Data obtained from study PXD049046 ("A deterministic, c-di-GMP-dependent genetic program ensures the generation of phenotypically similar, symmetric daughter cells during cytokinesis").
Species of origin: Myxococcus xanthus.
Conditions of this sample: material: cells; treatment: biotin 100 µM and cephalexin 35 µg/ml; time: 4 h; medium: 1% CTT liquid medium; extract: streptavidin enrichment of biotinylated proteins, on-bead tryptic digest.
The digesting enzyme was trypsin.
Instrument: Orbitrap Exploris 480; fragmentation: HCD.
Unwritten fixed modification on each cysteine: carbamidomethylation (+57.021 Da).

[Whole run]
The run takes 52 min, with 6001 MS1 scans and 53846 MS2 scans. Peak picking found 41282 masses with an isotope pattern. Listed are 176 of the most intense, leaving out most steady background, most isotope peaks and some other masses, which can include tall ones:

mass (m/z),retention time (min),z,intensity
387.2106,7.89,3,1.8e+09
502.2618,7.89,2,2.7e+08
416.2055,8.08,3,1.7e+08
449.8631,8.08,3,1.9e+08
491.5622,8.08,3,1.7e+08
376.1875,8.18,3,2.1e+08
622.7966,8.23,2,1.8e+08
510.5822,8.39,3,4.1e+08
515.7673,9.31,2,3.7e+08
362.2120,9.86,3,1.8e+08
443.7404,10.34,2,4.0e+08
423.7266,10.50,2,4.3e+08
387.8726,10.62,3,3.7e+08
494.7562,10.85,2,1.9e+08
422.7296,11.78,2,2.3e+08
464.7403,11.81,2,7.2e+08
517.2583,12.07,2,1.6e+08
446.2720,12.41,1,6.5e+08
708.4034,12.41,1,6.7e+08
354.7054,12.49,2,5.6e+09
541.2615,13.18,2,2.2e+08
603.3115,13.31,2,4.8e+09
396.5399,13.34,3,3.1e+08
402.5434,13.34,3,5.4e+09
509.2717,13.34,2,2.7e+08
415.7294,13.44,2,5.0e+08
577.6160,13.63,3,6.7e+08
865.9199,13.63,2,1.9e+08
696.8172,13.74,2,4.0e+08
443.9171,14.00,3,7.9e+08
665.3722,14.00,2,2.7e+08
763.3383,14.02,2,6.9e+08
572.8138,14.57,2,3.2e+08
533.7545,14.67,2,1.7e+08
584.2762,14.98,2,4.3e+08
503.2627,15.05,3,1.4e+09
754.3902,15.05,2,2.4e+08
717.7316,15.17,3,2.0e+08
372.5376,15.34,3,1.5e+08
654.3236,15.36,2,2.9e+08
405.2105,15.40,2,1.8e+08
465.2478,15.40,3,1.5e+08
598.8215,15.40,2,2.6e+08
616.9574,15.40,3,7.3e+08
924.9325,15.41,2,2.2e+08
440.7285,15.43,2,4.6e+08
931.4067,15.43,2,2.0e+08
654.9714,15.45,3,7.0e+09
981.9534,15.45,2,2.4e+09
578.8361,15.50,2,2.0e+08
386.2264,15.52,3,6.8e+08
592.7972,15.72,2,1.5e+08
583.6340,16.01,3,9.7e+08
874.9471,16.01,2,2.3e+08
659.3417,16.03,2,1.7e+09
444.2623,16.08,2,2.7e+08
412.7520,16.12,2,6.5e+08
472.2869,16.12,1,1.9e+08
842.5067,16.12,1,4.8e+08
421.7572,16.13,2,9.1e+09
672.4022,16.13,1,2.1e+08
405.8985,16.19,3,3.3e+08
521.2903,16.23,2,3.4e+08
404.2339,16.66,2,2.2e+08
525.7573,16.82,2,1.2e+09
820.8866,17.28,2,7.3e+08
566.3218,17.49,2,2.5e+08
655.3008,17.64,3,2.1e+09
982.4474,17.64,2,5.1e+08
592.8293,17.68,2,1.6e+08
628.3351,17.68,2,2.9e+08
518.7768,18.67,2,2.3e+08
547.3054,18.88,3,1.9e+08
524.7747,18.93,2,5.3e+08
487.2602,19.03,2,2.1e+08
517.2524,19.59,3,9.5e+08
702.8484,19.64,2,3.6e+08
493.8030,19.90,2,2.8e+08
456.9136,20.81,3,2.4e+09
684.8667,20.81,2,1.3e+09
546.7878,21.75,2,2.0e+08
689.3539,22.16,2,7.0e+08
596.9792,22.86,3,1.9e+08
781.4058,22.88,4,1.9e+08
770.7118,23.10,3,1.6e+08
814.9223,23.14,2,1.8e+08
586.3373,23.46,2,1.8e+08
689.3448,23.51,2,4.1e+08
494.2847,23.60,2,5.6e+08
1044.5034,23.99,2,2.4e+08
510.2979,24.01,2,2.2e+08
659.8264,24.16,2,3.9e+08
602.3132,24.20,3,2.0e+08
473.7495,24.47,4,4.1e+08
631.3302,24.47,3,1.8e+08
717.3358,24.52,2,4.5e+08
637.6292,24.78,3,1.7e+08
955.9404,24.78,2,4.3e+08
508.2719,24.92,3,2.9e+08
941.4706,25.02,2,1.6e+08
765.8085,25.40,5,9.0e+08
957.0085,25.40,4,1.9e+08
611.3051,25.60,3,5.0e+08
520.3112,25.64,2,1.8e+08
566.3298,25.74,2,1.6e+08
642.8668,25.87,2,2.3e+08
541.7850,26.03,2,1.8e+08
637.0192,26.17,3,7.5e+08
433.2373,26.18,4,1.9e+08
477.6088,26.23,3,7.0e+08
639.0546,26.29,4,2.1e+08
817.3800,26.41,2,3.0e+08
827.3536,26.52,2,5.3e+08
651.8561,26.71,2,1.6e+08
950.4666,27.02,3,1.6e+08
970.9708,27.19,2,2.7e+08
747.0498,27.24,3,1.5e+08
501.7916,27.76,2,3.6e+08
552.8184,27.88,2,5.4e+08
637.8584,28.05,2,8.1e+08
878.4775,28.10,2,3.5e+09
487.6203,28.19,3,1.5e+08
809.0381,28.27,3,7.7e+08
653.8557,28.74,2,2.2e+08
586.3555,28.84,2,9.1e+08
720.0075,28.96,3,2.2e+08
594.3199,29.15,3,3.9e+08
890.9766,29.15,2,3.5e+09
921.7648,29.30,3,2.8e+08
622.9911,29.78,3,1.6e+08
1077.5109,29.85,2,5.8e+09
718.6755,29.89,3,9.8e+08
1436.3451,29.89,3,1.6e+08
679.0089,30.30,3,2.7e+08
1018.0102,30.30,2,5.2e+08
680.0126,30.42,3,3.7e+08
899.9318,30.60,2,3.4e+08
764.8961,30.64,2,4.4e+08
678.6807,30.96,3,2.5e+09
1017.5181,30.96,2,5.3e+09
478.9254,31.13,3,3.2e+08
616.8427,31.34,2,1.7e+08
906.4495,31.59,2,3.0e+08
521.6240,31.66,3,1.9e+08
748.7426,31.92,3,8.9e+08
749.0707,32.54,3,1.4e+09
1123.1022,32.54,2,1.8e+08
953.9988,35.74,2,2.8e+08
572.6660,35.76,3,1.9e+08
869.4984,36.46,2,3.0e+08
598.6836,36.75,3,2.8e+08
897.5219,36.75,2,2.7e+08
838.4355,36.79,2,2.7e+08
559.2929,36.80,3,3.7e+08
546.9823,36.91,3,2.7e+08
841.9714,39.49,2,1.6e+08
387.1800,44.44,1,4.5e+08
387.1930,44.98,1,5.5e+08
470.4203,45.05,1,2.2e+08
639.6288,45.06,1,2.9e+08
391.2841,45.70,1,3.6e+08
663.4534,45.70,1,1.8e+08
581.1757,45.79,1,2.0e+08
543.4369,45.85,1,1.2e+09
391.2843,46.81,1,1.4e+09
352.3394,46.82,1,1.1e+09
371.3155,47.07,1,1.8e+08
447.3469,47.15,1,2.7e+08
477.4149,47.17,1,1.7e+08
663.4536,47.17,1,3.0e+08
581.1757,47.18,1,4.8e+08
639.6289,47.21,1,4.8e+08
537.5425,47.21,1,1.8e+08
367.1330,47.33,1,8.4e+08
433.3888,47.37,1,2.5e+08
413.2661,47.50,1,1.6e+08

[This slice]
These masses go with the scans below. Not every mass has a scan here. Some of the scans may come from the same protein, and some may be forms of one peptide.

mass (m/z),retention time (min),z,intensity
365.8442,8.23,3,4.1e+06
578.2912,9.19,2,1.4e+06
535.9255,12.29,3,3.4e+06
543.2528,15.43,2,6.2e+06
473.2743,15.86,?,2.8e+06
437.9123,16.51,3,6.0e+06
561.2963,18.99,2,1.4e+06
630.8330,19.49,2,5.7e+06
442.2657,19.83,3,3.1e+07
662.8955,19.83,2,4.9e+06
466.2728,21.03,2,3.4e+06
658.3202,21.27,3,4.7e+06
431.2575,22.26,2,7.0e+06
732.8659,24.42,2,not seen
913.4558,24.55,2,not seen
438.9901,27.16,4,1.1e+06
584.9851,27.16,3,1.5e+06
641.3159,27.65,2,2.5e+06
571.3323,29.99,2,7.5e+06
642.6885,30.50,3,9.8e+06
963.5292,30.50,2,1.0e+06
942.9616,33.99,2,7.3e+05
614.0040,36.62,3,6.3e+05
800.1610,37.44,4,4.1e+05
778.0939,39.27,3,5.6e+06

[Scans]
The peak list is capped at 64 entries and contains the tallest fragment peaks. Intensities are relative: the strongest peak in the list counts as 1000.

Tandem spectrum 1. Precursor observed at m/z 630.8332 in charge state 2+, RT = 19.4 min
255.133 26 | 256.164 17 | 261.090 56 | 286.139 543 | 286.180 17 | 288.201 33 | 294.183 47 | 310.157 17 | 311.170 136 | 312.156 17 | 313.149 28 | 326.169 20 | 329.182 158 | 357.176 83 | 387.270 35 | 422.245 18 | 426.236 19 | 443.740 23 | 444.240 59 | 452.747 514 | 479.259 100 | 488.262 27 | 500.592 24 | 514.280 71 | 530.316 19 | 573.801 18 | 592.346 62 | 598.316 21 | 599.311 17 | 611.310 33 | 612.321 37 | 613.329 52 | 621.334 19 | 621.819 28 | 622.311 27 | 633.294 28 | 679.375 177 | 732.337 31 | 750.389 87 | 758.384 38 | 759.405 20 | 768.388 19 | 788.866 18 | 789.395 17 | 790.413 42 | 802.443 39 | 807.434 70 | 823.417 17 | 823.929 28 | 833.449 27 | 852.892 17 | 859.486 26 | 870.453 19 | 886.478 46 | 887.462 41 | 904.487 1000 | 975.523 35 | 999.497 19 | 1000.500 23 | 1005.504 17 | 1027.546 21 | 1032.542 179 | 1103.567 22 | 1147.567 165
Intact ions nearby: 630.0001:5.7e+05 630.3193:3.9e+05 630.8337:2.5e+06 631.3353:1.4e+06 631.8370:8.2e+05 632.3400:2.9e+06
Top hit: IDGAPQSLGQFK
Estimated confidence: 0.99
Identified fragments: 286.139 b3; 294.183 y2; 313.149 internal PQS; 329.182 a4; 357.176 b4; 426.236 internal PQSL; 443.740 y8-H2O 2+; 452.747 y8 2+; 479.259 y4; 488.262 y9 2+; 592.346 y5; 611.310 internal PQSLGQ; 679.375 y6; 790.413 y7-NH3; 807.434 y7; 886.478 y8-H2O; 887.462 y8-NH3; 904.487 y8; 975.523 y9; 1032.542 y10; 1147.567 y11

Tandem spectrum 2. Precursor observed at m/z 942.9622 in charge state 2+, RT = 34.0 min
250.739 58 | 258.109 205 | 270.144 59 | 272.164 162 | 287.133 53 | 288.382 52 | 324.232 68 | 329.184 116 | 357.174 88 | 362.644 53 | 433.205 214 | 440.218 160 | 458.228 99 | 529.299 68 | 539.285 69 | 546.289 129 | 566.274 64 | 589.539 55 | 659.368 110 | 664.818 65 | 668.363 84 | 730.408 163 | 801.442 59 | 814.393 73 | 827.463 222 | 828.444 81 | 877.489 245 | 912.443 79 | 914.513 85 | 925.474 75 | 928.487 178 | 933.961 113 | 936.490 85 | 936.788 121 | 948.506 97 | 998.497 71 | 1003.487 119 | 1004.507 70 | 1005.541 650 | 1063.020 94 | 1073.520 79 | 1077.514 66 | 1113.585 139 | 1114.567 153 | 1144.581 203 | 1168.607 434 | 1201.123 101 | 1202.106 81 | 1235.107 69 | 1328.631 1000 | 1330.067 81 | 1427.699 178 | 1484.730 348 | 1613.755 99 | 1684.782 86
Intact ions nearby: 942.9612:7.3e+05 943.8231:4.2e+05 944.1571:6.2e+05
Top hit: SIAEGVCYGAFALIEER
Estimated confidence: 0.99
Identified fragments: 258.109 internal AEG; 272.164 b3; 287.133 y2-NH3; 433.205 y3; 440.218 b5-H2O; 458.228 b5; 539.285 b6-H2O; 546.289 y4; 659.368 y5; 664.818 y11 2+; 730.408 y6; 877.489 y7; 933.961 precursor-H2O 2+; 948.506 y8; 1005.541 y9; 1168.607 y10; 1328.631 y11; 1427.699 y12; 1484.730 y13; 1613.755 y14; 1684.782 y15

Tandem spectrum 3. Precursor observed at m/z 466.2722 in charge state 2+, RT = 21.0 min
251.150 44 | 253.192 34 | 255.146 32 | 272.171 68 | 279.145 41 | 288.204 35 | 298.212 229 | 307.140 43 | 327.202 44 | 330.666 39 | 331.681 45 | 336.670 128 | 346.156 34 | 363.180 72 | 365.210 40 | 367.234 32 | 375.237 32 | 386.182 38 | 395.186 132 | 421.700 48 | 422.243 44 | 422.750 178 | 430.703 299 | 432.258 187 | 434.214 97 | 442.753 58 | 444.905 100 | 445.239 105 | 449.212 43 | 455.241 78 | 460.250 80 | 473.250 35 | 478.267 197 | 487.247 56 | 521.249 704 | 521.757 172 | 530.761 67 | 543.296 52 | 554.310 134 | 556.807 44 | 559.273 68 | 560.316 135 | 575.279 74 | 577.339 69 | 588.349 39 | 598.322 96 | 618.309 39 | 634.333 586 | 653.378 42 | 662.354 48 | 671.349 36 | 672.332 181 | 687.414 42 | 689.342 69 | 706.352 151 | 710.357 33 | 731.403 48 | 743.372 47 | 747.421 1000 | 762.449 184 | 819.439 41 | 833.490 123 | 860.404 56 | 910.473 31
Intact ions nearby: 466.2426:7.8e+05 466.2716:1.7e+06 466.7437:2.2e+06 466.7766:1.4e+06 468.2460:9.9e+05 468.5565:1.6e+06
Top hit: AILLSAGMR
Estimated confidence: 0.99
Identified fragments: 298.212 b3; 346.156 y3-NH3; 363.180 y3; 365.210 y7-H2O 2+; 422.243 y8-NH3 2+; 434.214 y4; 521.249 y5; 634.333 y6; 747.421 y7

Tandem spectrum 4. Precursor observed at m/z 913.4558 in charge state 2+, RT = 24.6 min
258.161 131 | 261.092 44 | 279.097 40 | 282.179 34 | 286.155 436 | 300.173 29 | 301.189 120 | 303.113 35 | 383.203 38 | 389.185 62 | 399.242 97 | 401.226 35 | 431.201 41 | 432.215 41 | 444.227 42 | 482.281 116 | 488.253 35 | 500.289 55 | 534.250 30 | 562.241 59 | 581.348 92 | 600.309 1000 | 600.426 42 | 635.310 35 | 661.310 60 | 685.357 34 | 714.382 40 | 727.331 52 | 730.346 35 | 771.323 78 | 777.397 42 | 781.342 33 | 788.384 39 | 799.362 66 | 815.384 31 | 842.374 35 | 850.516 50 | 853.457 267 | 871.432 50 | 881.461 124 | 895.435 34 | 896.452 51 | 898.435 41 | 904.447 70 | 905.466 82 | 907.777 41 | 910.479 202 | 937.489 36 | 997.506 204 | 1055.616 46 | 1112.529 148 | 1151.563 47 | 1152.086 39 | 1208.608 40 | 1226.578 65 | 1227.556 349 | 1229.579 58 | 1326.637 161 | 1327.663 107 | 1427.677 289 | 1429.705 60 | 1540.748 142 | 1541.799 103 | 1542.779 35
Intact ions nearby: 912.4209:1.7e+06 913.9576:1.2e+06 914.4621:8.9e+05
Top hit: VWLTVDDSGPGVPQEAR
Estimated confidence: 0.99
Identified fragments: 258.161 a2; 286.155 b2; 300.173 internal WL; 399.242 b3; 482.281 b4-H2O; 500.289 b4; 581.348 b5-H2O; 600.309 y5; 714.382 b6; 853.457 y8; 898.435 b8-H2O; 904.447 precursor-H2O 2+; 910.479 y9; 997.506 y10; 1112.529 y11; 1208.608 b12-H2O; 1227.556 y12; 1326.637 y13; 1427.677 y14; 1540.748 y15

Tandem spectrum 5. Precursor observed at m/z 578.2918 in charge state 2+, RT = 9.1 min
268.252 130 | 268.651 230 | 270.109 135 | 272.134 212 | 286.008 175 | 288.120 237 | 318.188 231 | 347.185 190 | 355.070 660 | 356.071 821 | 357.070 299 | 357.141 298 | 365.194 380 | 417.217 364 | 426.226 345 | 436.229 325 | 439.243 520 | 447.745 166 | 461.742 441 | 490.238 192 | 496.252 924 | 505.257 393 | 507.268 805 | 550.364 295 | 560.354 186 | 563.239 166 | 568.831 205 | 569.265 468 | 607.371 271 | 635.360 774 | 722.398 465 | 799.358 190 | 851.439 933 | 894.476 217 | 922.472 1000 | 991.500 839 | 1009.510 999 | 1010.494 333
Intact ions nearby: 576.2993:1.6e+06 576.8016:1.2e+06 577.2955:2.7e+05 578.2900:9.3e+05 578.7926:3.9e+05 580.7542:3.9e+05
Top hit: GRPQPVSEASAG
Estimated confidence: 0.99
Identified fragments: 270.109 internal SEA-H2O; 288.120 internal SEA; 318.188 b6 2+; 417.217 b8-H2O 2+; 426.226 b8 2+; 439.243 b4; 461.742 b9 2+; 496.252 b10-H2O 2+; 505.257 b10 2+; 607.371 a6; 635.360 b6; 722.398 b7; 851.439 b8; 894.476 a9; 922.472 b9; 991.500 b10-H2O; 1009.510 b10

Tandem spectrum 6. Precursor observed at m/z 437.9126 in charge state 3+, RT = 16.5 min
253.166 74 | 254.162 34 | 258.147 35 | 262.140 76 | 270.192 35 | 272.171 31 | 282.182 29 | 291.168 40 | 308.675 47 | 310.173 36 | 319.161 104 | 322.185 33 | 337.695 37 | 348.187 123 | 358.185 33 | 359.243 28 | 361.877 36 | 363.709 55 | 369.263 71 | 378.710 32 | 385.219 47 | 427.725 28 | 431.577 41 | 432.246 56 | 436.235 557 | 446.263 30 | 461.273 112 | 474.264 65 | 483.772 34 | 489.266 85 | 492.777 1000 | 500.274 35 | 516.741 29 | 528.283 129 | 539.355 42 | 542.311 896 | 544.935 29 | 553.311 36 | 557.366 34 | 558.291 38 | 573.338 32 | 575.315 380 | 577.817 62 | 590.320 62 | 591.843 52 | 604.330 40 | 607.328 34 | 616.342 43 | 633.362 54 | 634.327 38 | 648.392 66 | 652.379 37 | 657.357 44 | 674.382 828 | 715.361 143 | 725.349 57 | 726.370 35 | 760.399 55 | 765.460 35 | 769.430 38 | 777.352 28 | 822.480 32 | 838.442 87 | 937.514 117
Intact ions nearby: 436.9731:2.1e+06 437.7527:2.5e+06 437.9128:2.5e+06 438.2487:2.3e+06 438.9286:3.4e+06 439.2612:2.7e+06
Top hit: EVVIRPEGLGDK
Estimated confidence: 0.99
Identified fragments: 254.162 internal RP; 262.140 y2; 270.192 internal IR; 310.173 b3-H2O; 319.161 y3; 358.185 y7 2+; 361.877 y10 3+; 369.263 internal VIR; 427.725 y8-NH3 2+; 432.246 y4; 436.235 y8 2+; 483.772 y9-H2O 2+; 489.266 y5; 492.777 y9 2+; 542.311 y10 2+; 591.843 y11 2+; 715.361 y7

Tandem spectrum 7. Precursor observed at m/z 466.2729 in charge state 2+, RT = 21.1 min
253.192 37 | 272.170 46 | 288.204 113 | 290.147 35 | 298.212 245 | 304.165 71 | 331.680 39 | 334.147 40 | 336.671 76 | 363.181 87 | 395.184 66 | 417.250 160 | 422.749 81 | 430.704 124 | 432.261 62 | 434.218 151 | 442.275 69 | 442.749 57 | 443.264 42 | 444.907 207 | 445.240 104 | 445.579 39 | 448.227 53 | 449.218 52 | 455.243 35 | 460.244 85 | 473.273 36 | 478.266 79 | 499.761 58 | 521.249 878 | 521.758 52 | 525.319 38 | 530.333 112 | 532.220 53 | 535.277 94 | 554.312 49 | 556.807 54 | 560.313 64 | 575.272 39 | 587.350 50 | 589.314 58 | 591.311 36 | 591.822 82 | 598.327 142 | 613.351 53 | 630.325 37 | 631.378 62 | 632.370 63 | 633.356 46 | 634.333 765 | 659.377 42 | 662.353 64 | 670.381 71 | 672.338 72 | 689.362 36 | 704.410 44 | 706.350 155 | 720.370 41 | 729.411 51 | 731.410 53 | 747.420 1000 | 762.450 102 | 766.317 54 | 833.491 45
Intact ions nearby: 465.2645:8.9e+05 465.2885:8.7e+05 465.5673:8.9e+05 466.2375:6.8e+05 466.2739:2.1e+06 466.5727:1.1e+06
Same precursor as scan 3 and at about the same time. The peaks in common include scan 3's b3, y3, y4, y5, y6 and y7.
Top hit: AILLSAGMR
Estimated confidence: 0.99
Identified fragments: 298.212 b3; 363.181 y3; 434.218 y4; 521.249 y5; 634.333 y6; 729.411 y7-H2O; 747.420 y7

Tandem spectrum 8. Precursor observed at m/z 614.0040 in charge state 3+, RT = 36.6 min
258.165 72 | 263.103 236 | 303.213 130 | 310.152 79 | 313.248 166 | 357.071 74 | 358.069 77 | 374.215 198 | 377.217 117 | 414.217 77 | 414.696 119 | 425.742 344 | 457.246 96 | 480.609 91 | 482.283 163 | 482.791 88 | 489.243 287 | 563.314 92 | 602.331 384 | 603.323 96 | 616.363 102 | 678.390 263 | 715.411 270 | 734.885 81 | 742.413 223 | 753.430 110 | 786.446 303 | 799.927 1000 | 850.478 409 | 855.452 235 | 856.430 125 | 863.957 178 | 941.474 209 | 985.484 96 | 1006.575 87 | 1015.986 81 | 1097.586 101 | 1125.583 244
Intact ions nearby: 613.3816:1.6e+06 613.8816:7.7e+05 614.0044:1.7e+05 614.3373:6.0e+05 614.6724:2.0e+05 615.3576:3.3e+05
Top hit: LQDEGRELLALLDQAR
Estimated confidence: 0.99
Identified fragments: 374.215 y3; 414.696 b7 2+; 489.243 y4; 602.331 y5; 715.411 y6; 742.413 y13 2+; 786.446 y7; 799.927 y14 2+; 855.452 y15-NH3 2+; 863.957 y15 2+; 941.474 b8; 1125.583 b10

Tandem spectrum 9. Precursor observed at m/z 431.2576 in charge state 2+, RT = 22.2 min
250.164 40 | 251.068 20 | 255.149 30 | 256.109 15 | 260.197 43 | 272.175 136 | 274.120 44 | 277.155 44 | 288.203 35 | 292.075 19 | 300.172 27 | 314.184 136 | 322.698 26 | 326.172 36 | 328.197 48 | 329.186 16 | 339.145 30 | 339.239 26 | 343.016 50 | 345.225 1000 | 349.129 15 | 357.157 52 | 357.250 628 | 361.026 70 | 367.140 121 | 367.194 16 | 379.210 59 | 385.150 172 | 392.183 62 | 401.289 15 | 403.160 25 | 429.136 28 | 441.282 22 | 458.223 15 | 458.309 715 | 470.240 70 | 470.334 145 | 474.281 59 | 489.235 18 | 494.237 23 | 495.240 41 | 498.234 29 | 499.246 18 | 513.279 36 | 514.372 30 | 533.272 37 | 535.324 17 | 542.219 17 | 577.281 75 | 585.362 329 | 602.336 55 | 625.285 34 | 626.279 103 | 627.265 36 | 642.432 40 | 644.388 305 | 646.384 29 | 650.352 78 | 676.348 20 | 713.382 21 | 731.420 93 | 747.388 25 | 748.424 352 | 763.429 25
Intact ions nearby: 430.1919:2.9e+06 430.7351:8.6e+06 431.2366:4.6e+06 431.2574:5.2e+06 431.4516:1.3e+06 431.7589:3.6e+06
Top hit: LYDIPLK
Estimated confidence: 0.98
Identified fragments: 260.197 y2; 277.155 b2; 326.172 internal DIP; 339.239 y3-H2O; 357.250 y3; 392.183 b3; 470.334 y4; 489.235 internal YDIP; 585.362 y5; 748.424 y6

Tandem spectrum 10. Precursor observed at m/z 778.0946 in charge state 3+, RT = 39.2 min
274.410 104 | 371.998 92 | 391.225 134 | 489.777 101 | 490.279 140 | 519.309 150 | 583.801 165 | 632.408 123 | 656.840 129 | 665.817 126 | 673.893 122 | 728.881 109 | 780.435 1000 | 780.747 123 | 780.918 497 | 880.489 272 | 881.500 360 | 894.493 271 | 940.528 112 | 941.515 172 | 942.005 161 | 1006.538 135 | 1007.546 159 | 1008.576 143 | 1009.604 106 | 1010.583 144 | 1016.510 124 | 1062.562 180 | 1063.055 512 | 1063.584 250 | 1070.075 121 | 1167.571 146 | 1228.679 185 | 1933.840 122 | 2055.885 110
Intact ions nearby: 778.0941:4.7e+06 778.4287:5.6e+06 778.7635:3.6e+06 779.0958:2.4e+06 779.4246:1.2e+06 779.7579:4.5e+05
Top hit: none found

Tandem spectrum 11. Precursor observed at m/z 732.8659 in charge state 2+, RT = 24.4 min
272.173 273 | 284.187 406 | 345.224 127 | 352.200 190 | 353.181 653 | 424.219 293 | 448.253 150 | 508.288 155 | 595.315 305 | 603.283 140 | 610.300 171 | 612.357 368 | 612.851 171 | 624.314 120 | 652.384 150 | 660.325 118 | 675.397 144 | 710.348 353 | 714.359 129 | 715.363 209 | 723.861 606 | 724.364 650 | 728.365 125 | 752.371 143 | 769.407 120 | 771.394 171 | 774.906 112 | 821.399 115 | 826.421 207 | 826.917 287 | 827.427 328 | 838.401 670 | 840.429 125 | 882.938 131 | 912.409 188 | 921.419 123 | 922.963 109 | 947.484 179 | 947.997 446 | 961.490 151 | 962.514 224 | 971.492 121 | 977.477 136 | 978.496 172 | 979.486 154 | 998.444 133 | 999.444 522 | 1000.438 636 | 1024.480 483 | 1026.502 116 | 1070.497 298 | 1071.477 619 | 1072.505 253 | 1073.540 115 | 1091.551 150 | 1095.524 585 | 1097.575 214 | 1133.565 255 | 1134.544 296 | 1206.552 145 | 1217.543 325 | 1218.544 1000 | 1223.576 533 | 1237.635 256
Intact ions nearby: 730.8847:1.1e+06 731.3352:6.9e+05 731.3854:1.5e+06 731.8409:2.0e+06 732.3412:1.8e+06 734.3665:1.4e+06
Top hit: QIQAWQDFATTR
Estimated confidence: 0.99
Identified fragments: 352.200 b3-H2O; 353.181 b3-NH3; 424.219 b4-NH3; 448.253 y4; 595.315 y5; 603.283 y10-H2O 2+; 610.300 b5-NH3; 660.325 y11-NH3 2+; 710.348 y6; 723.861 precursor-H2O 2+; 724.364 precursor-NH3 2+; 838.401 y7; 1000.438 b8-NH3; 1024.480 y8; 1070.497 b9-H2O; 1071.477 b9-NH3; 1095.524 y9; 1206.552 y10-NH3; 1223.576 y10

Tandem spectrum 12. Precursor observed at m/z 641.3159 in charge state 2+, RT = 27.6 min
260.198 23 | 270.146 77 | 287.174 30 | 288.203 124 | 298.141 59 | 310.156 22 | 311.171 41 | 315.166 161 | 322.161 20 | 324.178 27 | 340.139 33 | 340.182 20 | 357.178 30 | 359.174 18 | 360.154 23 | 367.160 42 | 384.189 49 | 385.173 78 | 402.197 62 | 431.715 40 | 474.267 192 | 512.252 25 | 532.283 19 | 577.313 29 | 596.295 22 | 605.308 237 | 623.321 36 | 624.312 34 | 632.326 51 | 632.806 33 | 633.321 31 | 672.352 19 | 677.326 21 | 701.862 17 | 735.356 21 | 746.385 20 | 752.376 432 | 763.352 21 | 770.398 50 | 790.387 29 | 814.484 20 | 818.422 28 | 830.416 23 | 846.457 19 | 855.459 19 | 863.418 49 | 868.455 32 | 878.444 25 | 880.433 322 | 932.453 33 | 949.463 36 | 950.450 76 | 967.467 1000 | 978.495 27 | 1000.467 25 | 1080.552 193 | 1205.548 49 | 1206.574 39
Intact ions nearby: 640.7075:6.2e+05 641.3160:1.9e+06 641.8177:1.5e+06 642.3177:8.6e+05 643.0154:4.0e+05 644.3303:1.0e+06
Top hit: SNISQFMGELR
Estimated confidence: 0.99
Identified fragments: 287.174 a3; 288.203 y2; 298.141 b3-NH3; 315.166 b3; 384.189 b4-H2O; 385.173 b4-NH3; 402.197 b4; 431.715 y7-H2O 2+; 474.267 y4; 512.252 b5-H2O; 605.308 y5; 632.806 precursor-NH3 2+; 677.326 b6; 735.356 y6-NH3; 752.376 y6; 880.433 y7; 949.463 y8-H2O; 967.467 y8; 1080.552 y9

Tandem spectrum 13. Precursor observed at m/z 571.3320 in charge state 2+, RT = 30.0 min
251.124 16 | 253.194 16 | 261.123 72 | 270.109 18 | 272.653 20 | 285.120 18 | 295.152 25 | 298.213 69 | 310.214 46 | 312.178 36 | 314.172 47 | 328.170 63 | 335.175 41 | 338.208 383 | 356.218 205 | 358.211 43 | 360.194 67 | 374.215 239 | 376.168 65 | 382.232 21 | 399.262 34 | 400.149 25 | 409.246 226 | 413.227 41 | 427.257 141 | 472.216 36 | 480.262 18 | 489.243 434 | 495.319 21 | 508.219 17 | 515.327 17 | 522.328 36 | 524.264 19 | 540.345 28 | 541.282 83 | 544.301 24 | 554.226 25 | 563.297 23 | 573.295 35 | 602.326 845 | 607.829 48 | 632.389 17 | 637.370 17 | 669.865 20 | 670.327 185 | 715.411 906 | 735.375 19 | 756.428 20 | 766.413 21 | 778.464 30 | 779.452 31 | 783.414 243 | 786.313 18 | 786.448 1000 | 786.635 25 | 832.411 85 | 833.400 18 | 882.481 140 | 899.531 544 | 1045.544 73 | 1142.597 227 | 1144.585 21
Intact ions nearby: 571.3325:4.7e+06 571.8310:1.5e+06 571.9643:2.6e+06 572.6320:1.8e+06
Against scan 8, the neutral mass is about 698.34 Da lighter. The peaks in common include scan 8's y3, y4, y5, y6 and y7.
Top hit: ELLALLDQAR
Estimated confidence: 0.99
Identified fragments: 298.213 internal LLA; 338.208 b3-H2O; 356.218 b3; 358.211 y6 2+; 374.215 y3; 399.262 a4; 409.246 b4-H2O; 427.257 b4; 472.216 y4-NH3; 489.243 y4; 522.328 b5-H2O; 540.345 b5; 602.326 y5; 715.411 y6; 786.448 y7; 899.531 y8
Probably mixed in: PFMPVPYVIEQTHR/3 at m/z 571.96, with 312.178 y2; 376.168 b3; 413.227 y3; 541.282 y4; 670.327 y5; 783.414 y6; 832.411 b7; 882.481 y7; 1045.544 y8; 1142.597 y9

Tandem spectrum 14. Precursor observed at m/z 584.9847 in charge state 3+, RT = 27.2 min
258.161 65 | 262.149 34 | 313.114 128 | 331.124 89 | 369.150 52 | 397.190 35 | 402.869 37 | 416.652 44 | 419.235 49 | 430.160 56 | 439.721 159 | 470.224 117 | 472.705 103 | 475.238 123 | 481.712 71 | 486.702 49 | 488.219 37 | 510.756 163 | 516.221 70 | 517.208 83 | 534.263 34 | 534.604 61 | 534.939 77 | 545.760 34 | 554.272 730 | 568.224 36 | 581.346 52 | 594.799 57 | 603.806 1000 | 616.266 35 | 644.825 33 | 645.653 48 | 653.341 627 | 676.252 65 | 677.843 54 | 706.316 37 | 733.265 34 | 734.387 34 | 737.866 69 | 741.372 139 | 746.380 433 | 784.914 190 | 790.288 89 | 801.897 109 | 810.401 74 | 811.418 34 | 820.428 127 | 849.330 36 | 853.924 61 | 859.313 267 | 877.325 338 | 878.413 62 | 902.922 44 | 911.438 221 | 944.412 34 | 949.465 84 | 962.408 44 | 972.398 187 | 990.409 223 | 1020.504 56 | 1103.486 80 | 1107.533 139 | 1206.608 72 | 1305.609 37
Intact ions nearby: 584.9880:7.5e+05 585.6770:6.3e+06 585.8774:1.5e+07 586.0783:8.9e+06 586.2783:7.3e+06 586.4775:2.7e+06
Top hit: IATIIRHELGDDFPR
Estimated confidence: 0.90
Identified fragments: 419.235 y3; 534.263 y4; 677.843 y11 2+; 706.316 y6; 734.387 y12 2+; 784.914 y13 2+; 811.418 y14-H2O 2+; 820.428 y14 2+

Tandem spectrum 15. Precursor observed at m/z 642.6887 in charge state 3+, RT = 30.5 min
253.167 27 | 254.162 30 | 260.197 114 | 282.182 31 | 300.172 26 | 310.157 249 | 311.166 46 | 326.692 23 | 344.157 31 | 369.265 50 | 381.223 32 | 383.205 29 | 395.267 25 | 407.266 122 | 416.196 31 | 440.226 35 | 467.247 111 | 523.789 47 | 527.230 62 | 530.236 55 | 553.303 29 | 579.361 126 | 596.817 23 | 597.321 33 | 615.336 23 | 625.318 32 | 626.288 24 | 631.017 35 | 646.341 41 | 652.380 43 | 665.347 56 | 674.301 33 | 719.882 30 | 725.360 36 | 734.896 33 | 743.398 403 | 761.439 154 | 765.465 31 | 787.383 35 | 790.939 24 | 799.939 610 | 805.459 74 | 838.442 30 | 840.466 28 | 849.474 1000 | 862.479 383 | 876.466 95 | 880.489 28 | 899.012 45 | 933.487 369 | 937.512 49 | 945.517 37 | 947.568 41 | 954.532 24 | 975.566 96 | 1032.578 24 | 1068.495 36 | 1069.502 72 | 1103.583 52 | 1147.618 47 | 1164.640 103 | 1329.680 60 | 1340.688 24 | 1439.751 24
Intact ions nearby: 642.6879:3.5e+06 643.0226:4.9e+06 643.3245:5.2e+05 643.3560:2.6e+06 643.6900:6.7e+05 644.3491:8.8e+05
Relative to scan 6, this peptide measures about 614.33 Da heavier. Moved by the same mass, divided by the ion's charge: that scan's y2 to 876.466 (y5 here), y3 to 933.487 (y6 here), y5 to 1103.583 (y8 here), y7 to 1329.680 (y10 here), y7 2+ to 665.347 (y10 2+ here).
Top hit: EVVIRPEGLGDK(bio)FLK
Estimated confidence: 0.90
Identified fragments: 254.162 internal RP; 260.197 y2; 381.223 y4 2+; 383.205 internal RPE; 407.266 y3; 440.226 internal RPEG; 467.247 y6 2+; 523.789 y7 2+; 527.230 internal GDK(bio); 579.361 b5-H2O; 615.336 internal K(bio)FL; 665.347 y10 2+; 674.301 internal GDK(bio)F; 743.398 y11 2+; 761.439 y4; 790.939 y12-H2O 2+; 799.939 y12 2+; 805.459 b7-H2O; 840.466 y13-H2O 2+; 849.474 y13 2+; 862.479 b8-H2O; 876.466 y5; 880.489 b8; 899.012 y14 2+; 933.487 y6; 975.566 b9-H2O; 1032.578 b10-H2O; 1103.583 y8; 1147.618 b11-H2O; 1329.680 y10

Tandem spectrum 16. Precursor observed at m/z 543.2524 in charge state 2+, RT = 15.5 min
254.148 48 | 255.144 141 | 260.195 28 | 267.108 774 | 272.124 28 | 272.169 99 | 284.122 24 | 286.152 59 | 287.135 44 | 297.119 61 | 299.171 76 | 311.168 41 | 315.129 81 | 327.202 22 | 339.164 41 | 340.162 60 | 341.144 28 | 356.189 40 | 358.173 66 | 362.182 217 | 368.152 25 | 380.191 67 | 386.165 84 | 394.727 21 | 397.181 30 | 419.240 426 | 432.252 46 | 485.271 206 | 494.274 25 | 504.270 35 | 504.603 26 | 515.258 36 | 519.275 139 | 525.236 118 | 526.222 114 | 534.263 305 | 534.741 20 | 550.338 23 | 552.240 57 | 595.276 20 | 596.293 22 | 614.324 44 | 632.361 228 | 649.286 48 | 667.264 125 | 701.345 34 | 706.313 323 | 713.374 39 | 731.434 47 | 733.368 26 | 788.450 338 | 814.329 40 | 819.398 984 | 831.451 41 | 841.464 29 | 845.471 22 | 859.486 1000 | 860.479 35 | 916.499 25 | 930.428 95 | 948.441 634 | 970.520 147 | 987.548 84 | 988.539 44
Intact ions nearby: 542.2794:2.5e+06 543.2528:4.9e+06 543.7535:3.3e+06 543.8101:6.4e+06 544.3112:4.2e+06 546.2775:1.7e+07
Against scan 14, the neutral mass is about 667.44 Da lighter. Shared peaks include that scan's y3, y4 and y6.
Top hit: HELGDDFPR
Estimated confidence: 0.99
Identified fragments: 255.144 y2-NH3; 267.108 b2; 272.169 y2; 362.182 b3-H2O; 380.191 b3; 419.240 y3; 534.263 y4; 534.741 precursor-NH3 2+; 552.240 b5; 649.286 y5; 667.264 b6; 706.313 y6; 814.329 b7; 819.398 y7; 930.428 y8-H2O; 948.441 y8

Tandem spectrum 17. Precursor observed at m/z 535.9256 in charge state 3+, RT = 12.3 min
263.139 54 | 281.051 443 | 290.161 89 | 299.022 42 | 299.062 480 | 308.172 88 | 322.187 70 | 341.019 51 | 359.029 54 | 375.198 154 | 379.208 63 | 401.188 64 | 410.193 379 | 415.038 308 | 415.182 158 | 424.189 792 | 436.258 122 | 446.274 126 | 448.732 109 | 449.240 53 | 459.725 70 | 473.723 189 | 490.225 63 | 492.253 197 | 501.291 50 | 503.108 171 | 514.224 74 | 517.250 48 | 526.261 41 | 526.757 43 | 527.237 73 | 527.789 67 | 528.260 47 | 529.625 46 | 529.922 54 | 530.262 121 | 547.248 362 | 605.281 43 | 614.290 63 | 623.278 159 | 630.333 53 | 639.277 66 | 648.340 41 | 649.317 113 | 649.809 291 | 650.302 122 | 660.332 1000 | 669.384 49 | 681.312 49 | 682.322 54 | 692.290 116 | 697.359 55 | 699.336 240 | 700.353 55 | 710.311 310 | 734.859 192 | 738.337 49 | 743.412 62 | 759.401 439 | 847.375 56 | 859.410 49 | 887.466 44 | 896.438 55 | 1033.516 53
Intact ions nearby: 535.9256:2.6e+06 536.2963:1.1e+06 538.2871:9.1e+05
Top hit: HAVAEDSHVLGDEAR
Estimated confidence: 0.99
Identified fragments: 290.161 b3-H2O; 308.172 b3; 375.198 y3; 379.208 b4; 415.182 b8-H2O 2+; 424.189 b8 2+; 448.732 y8 2+; 473.723 b9 2+; 490.225 y4; 492.253 y9 2+; 529.922 precursor-H2O 3+; 530.262 b10 2+; 547.248 y5; 605.281 y11-H2O 2+; 614.290 y11 2+; 623.278 b6; 649.809 y12 2+; 660.332 y6; 699.336 y13 2+; 710.311 b7; 734.859 y14 2+; 759.401 y7; 847.375 b8

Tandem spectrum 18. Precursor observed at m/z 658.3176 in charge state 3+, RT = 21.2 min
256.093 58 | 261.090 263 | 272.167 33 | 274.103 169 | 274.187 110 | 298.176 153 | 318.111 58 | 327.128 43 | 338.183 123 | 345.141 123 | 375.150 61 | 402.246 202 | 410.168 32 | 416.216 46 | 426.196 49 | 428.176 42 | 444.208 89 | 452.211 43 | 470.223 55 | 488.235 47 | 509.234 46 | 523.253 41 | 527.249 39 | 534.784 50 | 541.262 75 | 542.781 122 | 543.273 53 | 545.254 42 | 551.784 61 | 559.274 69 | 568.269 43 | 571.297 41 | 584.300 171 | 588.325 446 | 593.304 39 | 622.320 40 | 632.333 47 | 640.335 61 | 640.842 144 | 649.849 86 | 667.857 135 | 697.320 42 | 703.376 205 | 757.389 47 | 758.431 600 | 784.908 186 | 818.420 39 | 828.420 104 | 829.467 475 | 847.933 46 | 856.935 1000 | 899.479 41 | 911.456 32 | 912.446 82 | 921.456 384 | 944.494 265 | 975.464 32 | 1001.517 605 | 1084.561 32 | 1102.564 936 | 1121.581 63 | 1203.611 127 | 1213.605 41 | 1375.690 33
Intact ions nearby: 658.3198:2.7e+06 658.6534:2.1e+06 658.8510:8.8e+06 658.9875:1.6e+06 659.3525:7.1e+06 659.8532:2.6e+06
Top hit: MEGSYAGRPLTLETEYR
Estimated confidence: 0.99
Identified fragments: 256.093 internal EGS-H2O; 261.090 b2; 274.103 internal EGS; 318.111 b3; 338.183 y2; 568.269 y4; 667.857 y11 2+; 697.320 y5; 703.376 y12 2+; 784.908 y13 2+; 828.420 y14 2+; 847.933 y15-H2O 2+; 856.935 y15 2+; 911.456 y7; 912.446 y16-H2O 2+; 921.456 y16 2+; 1121.581 y9
Probably mixed in: LTTGDAVAWQVR/2 at m/z 658.85, with 274.187 y2; 402.246 y3; 488.235 b5; 559.274 b6; 588.325 y4; 758.431 y6; 829.467 y7; 944.494 y8; 1001.517 y9; 1102.564 y10; 1203.611 y11

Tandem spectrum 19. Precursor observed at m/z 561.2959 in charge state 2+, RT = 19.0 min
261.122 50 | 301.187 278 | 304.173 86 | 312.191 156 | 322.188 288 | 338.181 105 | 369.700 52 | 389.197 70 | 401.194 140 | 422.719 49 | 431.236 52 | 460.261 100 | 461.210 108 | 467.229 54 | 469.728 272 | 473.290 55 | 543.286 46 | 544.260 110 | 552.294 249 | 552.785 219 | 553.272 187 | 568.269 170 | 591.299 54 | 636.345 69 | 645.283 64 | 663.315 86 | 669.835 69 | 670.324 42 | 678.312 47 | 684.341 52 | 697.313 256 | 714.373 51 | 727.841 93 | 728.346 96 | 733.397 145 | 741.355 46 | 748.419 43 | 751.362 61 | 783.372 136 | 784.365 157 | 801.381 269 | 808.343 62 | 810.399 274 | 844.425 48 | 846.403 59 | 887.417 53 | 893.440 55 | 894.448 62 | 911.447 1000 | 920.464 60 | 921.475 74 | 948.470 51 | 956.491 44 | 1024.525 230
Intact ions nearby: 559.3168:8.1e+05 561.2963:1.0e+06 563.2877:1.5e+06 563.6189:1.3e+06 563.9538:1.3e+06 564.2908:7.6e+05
Compared with scan 18, this peptide measures about 851.35 Da lighter. Recurring here: that scan's y2, y4, y5 and y7.
Top hit: PLTLETEYR
Estimated confidence: 0.99
Identified fragments: 312.191 b3; 338.181 y2; 467.229 y3; 552.294 precursor-H2O 2+; 552.785 precursor-NH3 2+; 568.269 y4; 697.313 y5; 810.399 y6; 893.440 y7-H2O; 894.448 y7-H2O 13C; 911.447 y7; 1024.525 y8

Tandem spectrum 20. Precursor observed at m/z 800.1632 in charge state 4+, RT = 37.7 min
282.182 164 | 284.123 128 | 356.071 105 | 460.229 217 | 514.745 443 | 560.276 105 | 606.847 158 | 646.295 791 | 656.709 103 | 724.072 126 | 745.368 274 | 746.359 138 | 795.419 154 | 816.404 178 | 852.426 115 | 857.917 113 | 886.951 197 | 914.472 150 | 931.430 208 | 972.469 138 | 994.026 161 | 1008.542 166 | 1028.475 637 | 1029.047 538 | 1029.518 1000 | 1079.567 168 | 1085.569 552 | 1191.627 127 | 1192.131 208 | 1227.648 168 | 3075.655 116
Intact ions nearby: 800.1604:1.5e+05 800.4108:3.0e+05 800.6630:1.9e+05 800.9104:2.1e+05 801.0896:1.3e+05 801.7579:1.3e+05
Top hit: ISVVGADK(bio)HPLYHALTGAIPDAVGEGPMR
Estimated confidence: 0.35
Identified fragments: 282.182 b3-H2O; 284.123 internal PDA; 460.229 y4; 514.745 y10 2+; 646.295 y6; 745.368 y7; 816.404 y8; 914.472 b15 2+; 931.430 y9; 1028.475 y10; 1029.047 b18 2+; 1085.569 b19 2+; 1191.627 b21 2+; 1192.131 b21 2+ 13C

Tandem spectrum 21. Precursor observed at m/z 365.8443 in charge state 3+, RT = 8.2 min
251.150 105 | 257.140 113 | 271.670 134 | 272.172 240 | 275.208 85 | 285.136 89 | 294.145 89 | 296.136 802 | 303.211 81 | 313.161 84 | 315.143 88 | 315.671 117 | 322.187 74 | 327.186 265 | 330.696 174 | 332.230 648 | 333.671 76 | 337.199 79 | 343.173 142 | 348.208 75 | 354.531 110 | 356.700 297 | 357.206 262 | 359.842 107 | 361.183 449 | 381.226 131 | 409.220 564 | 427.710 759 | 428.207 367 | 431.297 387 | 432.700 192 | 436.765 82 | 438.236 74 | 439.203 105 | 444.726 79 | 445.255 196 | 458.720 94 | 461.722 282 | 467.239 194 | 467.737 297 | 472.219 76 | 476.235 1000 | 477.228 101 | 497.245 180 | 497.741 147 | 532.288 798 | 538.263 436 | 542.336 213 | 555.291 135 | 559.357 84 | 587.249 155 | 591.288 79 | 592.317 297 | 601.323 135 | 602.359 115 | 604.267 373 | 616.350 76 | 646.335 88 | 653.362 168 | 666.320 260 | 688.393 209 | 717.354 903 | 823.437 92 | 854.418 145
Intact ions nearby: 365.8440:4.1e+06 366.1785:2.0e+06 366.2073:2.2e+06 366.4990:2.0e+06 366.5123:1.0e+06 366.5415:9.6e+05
Top hit: GSPHLQDEGR
Estimated confidence: 0.99
Identified fragments: 343.173 y3-H2O; 359.842 precursor-H2O 3+; 361.183 y3; 427.710 y7 2+; 432.700 b8 2+; 467.239 y8-H2O 2+; 476.235 y8 2+; 587.249 y5-NH3; 591.288 internal PHLQD; 604.267 y5; 717.354 y6; 854.418 y7

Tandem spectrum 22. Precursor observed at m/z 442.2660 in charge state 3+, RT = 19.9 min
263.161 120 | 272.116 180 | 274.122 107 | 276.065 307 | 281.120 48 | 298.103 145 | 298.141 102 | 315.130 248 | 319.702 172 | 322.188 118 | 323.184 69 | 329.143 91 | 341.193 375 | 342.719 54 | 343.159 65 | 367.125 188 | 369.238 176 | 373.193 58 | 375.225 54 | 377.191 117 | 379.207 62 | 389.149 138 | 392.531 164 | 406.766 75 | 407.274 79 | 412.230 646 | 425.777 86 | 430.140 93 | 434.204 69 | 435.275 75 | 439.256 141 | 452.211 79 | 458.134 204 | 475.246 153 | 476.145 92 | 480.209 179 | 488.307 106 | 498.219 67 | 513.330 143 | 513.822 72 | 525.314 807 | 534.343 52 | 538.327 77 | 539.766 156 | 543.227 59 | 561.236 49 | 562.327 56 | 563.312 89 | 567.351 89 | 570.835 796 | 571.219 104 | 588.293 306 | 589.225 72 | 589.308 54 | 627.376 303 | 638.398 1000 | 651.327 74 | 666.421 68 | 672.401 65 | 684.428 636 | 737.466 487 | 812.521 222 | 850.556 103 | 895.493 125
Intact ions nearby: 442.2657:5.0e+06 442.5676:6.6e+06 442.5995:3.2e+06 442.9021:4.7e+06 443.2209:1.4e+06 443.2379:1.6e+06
Top hit: ALDNVKPVLEVK
Estimated confidence: 0.99
Identified fragments: 342.719 y6 2+; 343.159 internal LDN; 375.225 y3; 406.766 y7 2+; 439.256 internal PVLE; 488.307 y4; 538.327 internal PVLEV; 562.327 y10-NH3 2+; 570.835 y10 2+; 627.376 y11 2+; 666.421 y6-H2O; 684.428 y6; 812.521 y7
Probably mixed in: EADCIVLIAHGK/3 at m/z 442.57, with 341.193 y3; 412.230 y4; 476.145 b4; 525.314 y5; 589.225 b5; 638.398 y6; 737.466 y7; 850.556 y8

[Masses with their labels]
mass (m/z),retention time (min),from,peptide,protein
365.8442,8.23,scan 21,GSPHLQDEGR,C-type cytochrome (A0A7Y4IGC7)
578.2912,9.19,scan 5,GRPQPVSEASAG,C-type cytochrome (A0A7Y4IGC7)
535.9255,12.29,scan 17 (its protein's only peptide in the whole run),HAVAEDSHVLGDEAR,Histidine phosphatase (A0AAE6G318) (rests on one peptide)
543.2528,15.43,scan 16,HELGDDFPR,DUF3137 domain-containing protein (Q1DDQ5)
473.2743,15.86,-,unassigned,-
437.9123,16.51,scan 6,EVVIRPEGLGDK,DUF3137 domain-containing protein (Q1DDQ5)
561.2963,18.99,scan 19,PLTLETEYR,DUF3137 domain-containing protein (Q1DDQ5)
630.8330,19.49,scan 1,IDGAPQSLGQFK,Glutathione peroxidase (A0A4Y6CJ82)
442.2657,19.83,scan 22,ALDNVKPVLEVK,rpsG
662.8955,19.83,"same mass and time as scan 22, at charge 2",ALDNVKPVLEVK,rpsG
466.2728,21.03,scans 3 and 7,AILLSAGMR,DUF3137 domain-containing protein (Q1DDQ5)
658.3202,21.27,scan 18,MEGSYAGRPLTLETEYR,DUF3137 domain-containing protein (Q1DDQ5)
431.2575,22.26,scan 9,LYDIPLK,Glutathione peroxidase (A0A4Y6CJ82)
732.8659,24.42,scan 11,QIQAWQDFATTR,DUF3137 domain-containing protein (Q1DDQ5)
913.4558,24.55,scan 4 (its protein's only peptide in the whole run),VWLTVDDSGPGVPQEAR,histidine kinase (Q1D4K4) (rests on one peptide)
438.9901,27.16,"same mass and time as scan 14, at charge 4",IATIIRHELGDDFPR,DUF3137 domain-containing protein (Q1DDQ5)
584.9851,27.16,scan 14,IATIIRHELGDDFPR,DUF3137 domain-containing protein (Q1DDQ5)
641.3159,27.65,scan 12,SNISQFMGELR,C-type cytochrome (A0A7Y4IGC7)
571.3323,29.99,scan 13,ELLALLDQAR,C-type cytochrome (A0A7Y4IGC7)
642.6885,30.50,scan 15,EVVIRPEGLGDK(bio)FLK,DUF3137 domain-containing protein (Q1DDQ5)
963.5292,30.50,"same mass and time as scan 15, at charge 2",EVVIRPEGLGDK(bio)FLK,DUF3137 domain-containing protein (Q1DDQ5)
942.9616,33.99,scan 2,SIAEGVCYGAFALIEER,rpsG
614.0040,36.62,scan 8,LQDEGRELLALLDQAR,C-type cytochrome (A0A7Y4IGC7)
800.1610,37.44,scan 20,ISVVGADK(bio)HPLYHALTGAIPDAVGEGPMR (only a guess),"Glutathione peroxidase (A0A4Y6CJ82), if the peptide is right"
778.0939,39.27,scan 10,unassigned,-

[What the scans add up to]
- Scans 1 and 9: 2 peptides of Glutathione peroxidase (BHS09_35605, A0A4Y6CJ82). These scans cover residues 5-11 and 13-24 of its 183 residues. Scan 20 may belong here too.
- Scans 2 and 22: 2 peptides of Small ribosomal subunit protein uS7 (rpsG, Q1D778). These scans cover residues 37-53 and 65-76 of its 156 residues.
- Scans 3, 6, 7, 11, 14, 15, 16, 18 and 19: 8 peptides of DUF3137 domain-containing protein (MXAN_0957, Q1DDQ5). These scans cover residues 46-57, 77-93, 101-130 and 159-167 of its 237 residues.
- Scans 5, 8, 12, 13 and 21: 5 peptides of C-type cytochrome (HNV28_09500, A0A7Y4IGC7). These scans cover residues 328-347, 450-460 and 606-617 of its 617 residues.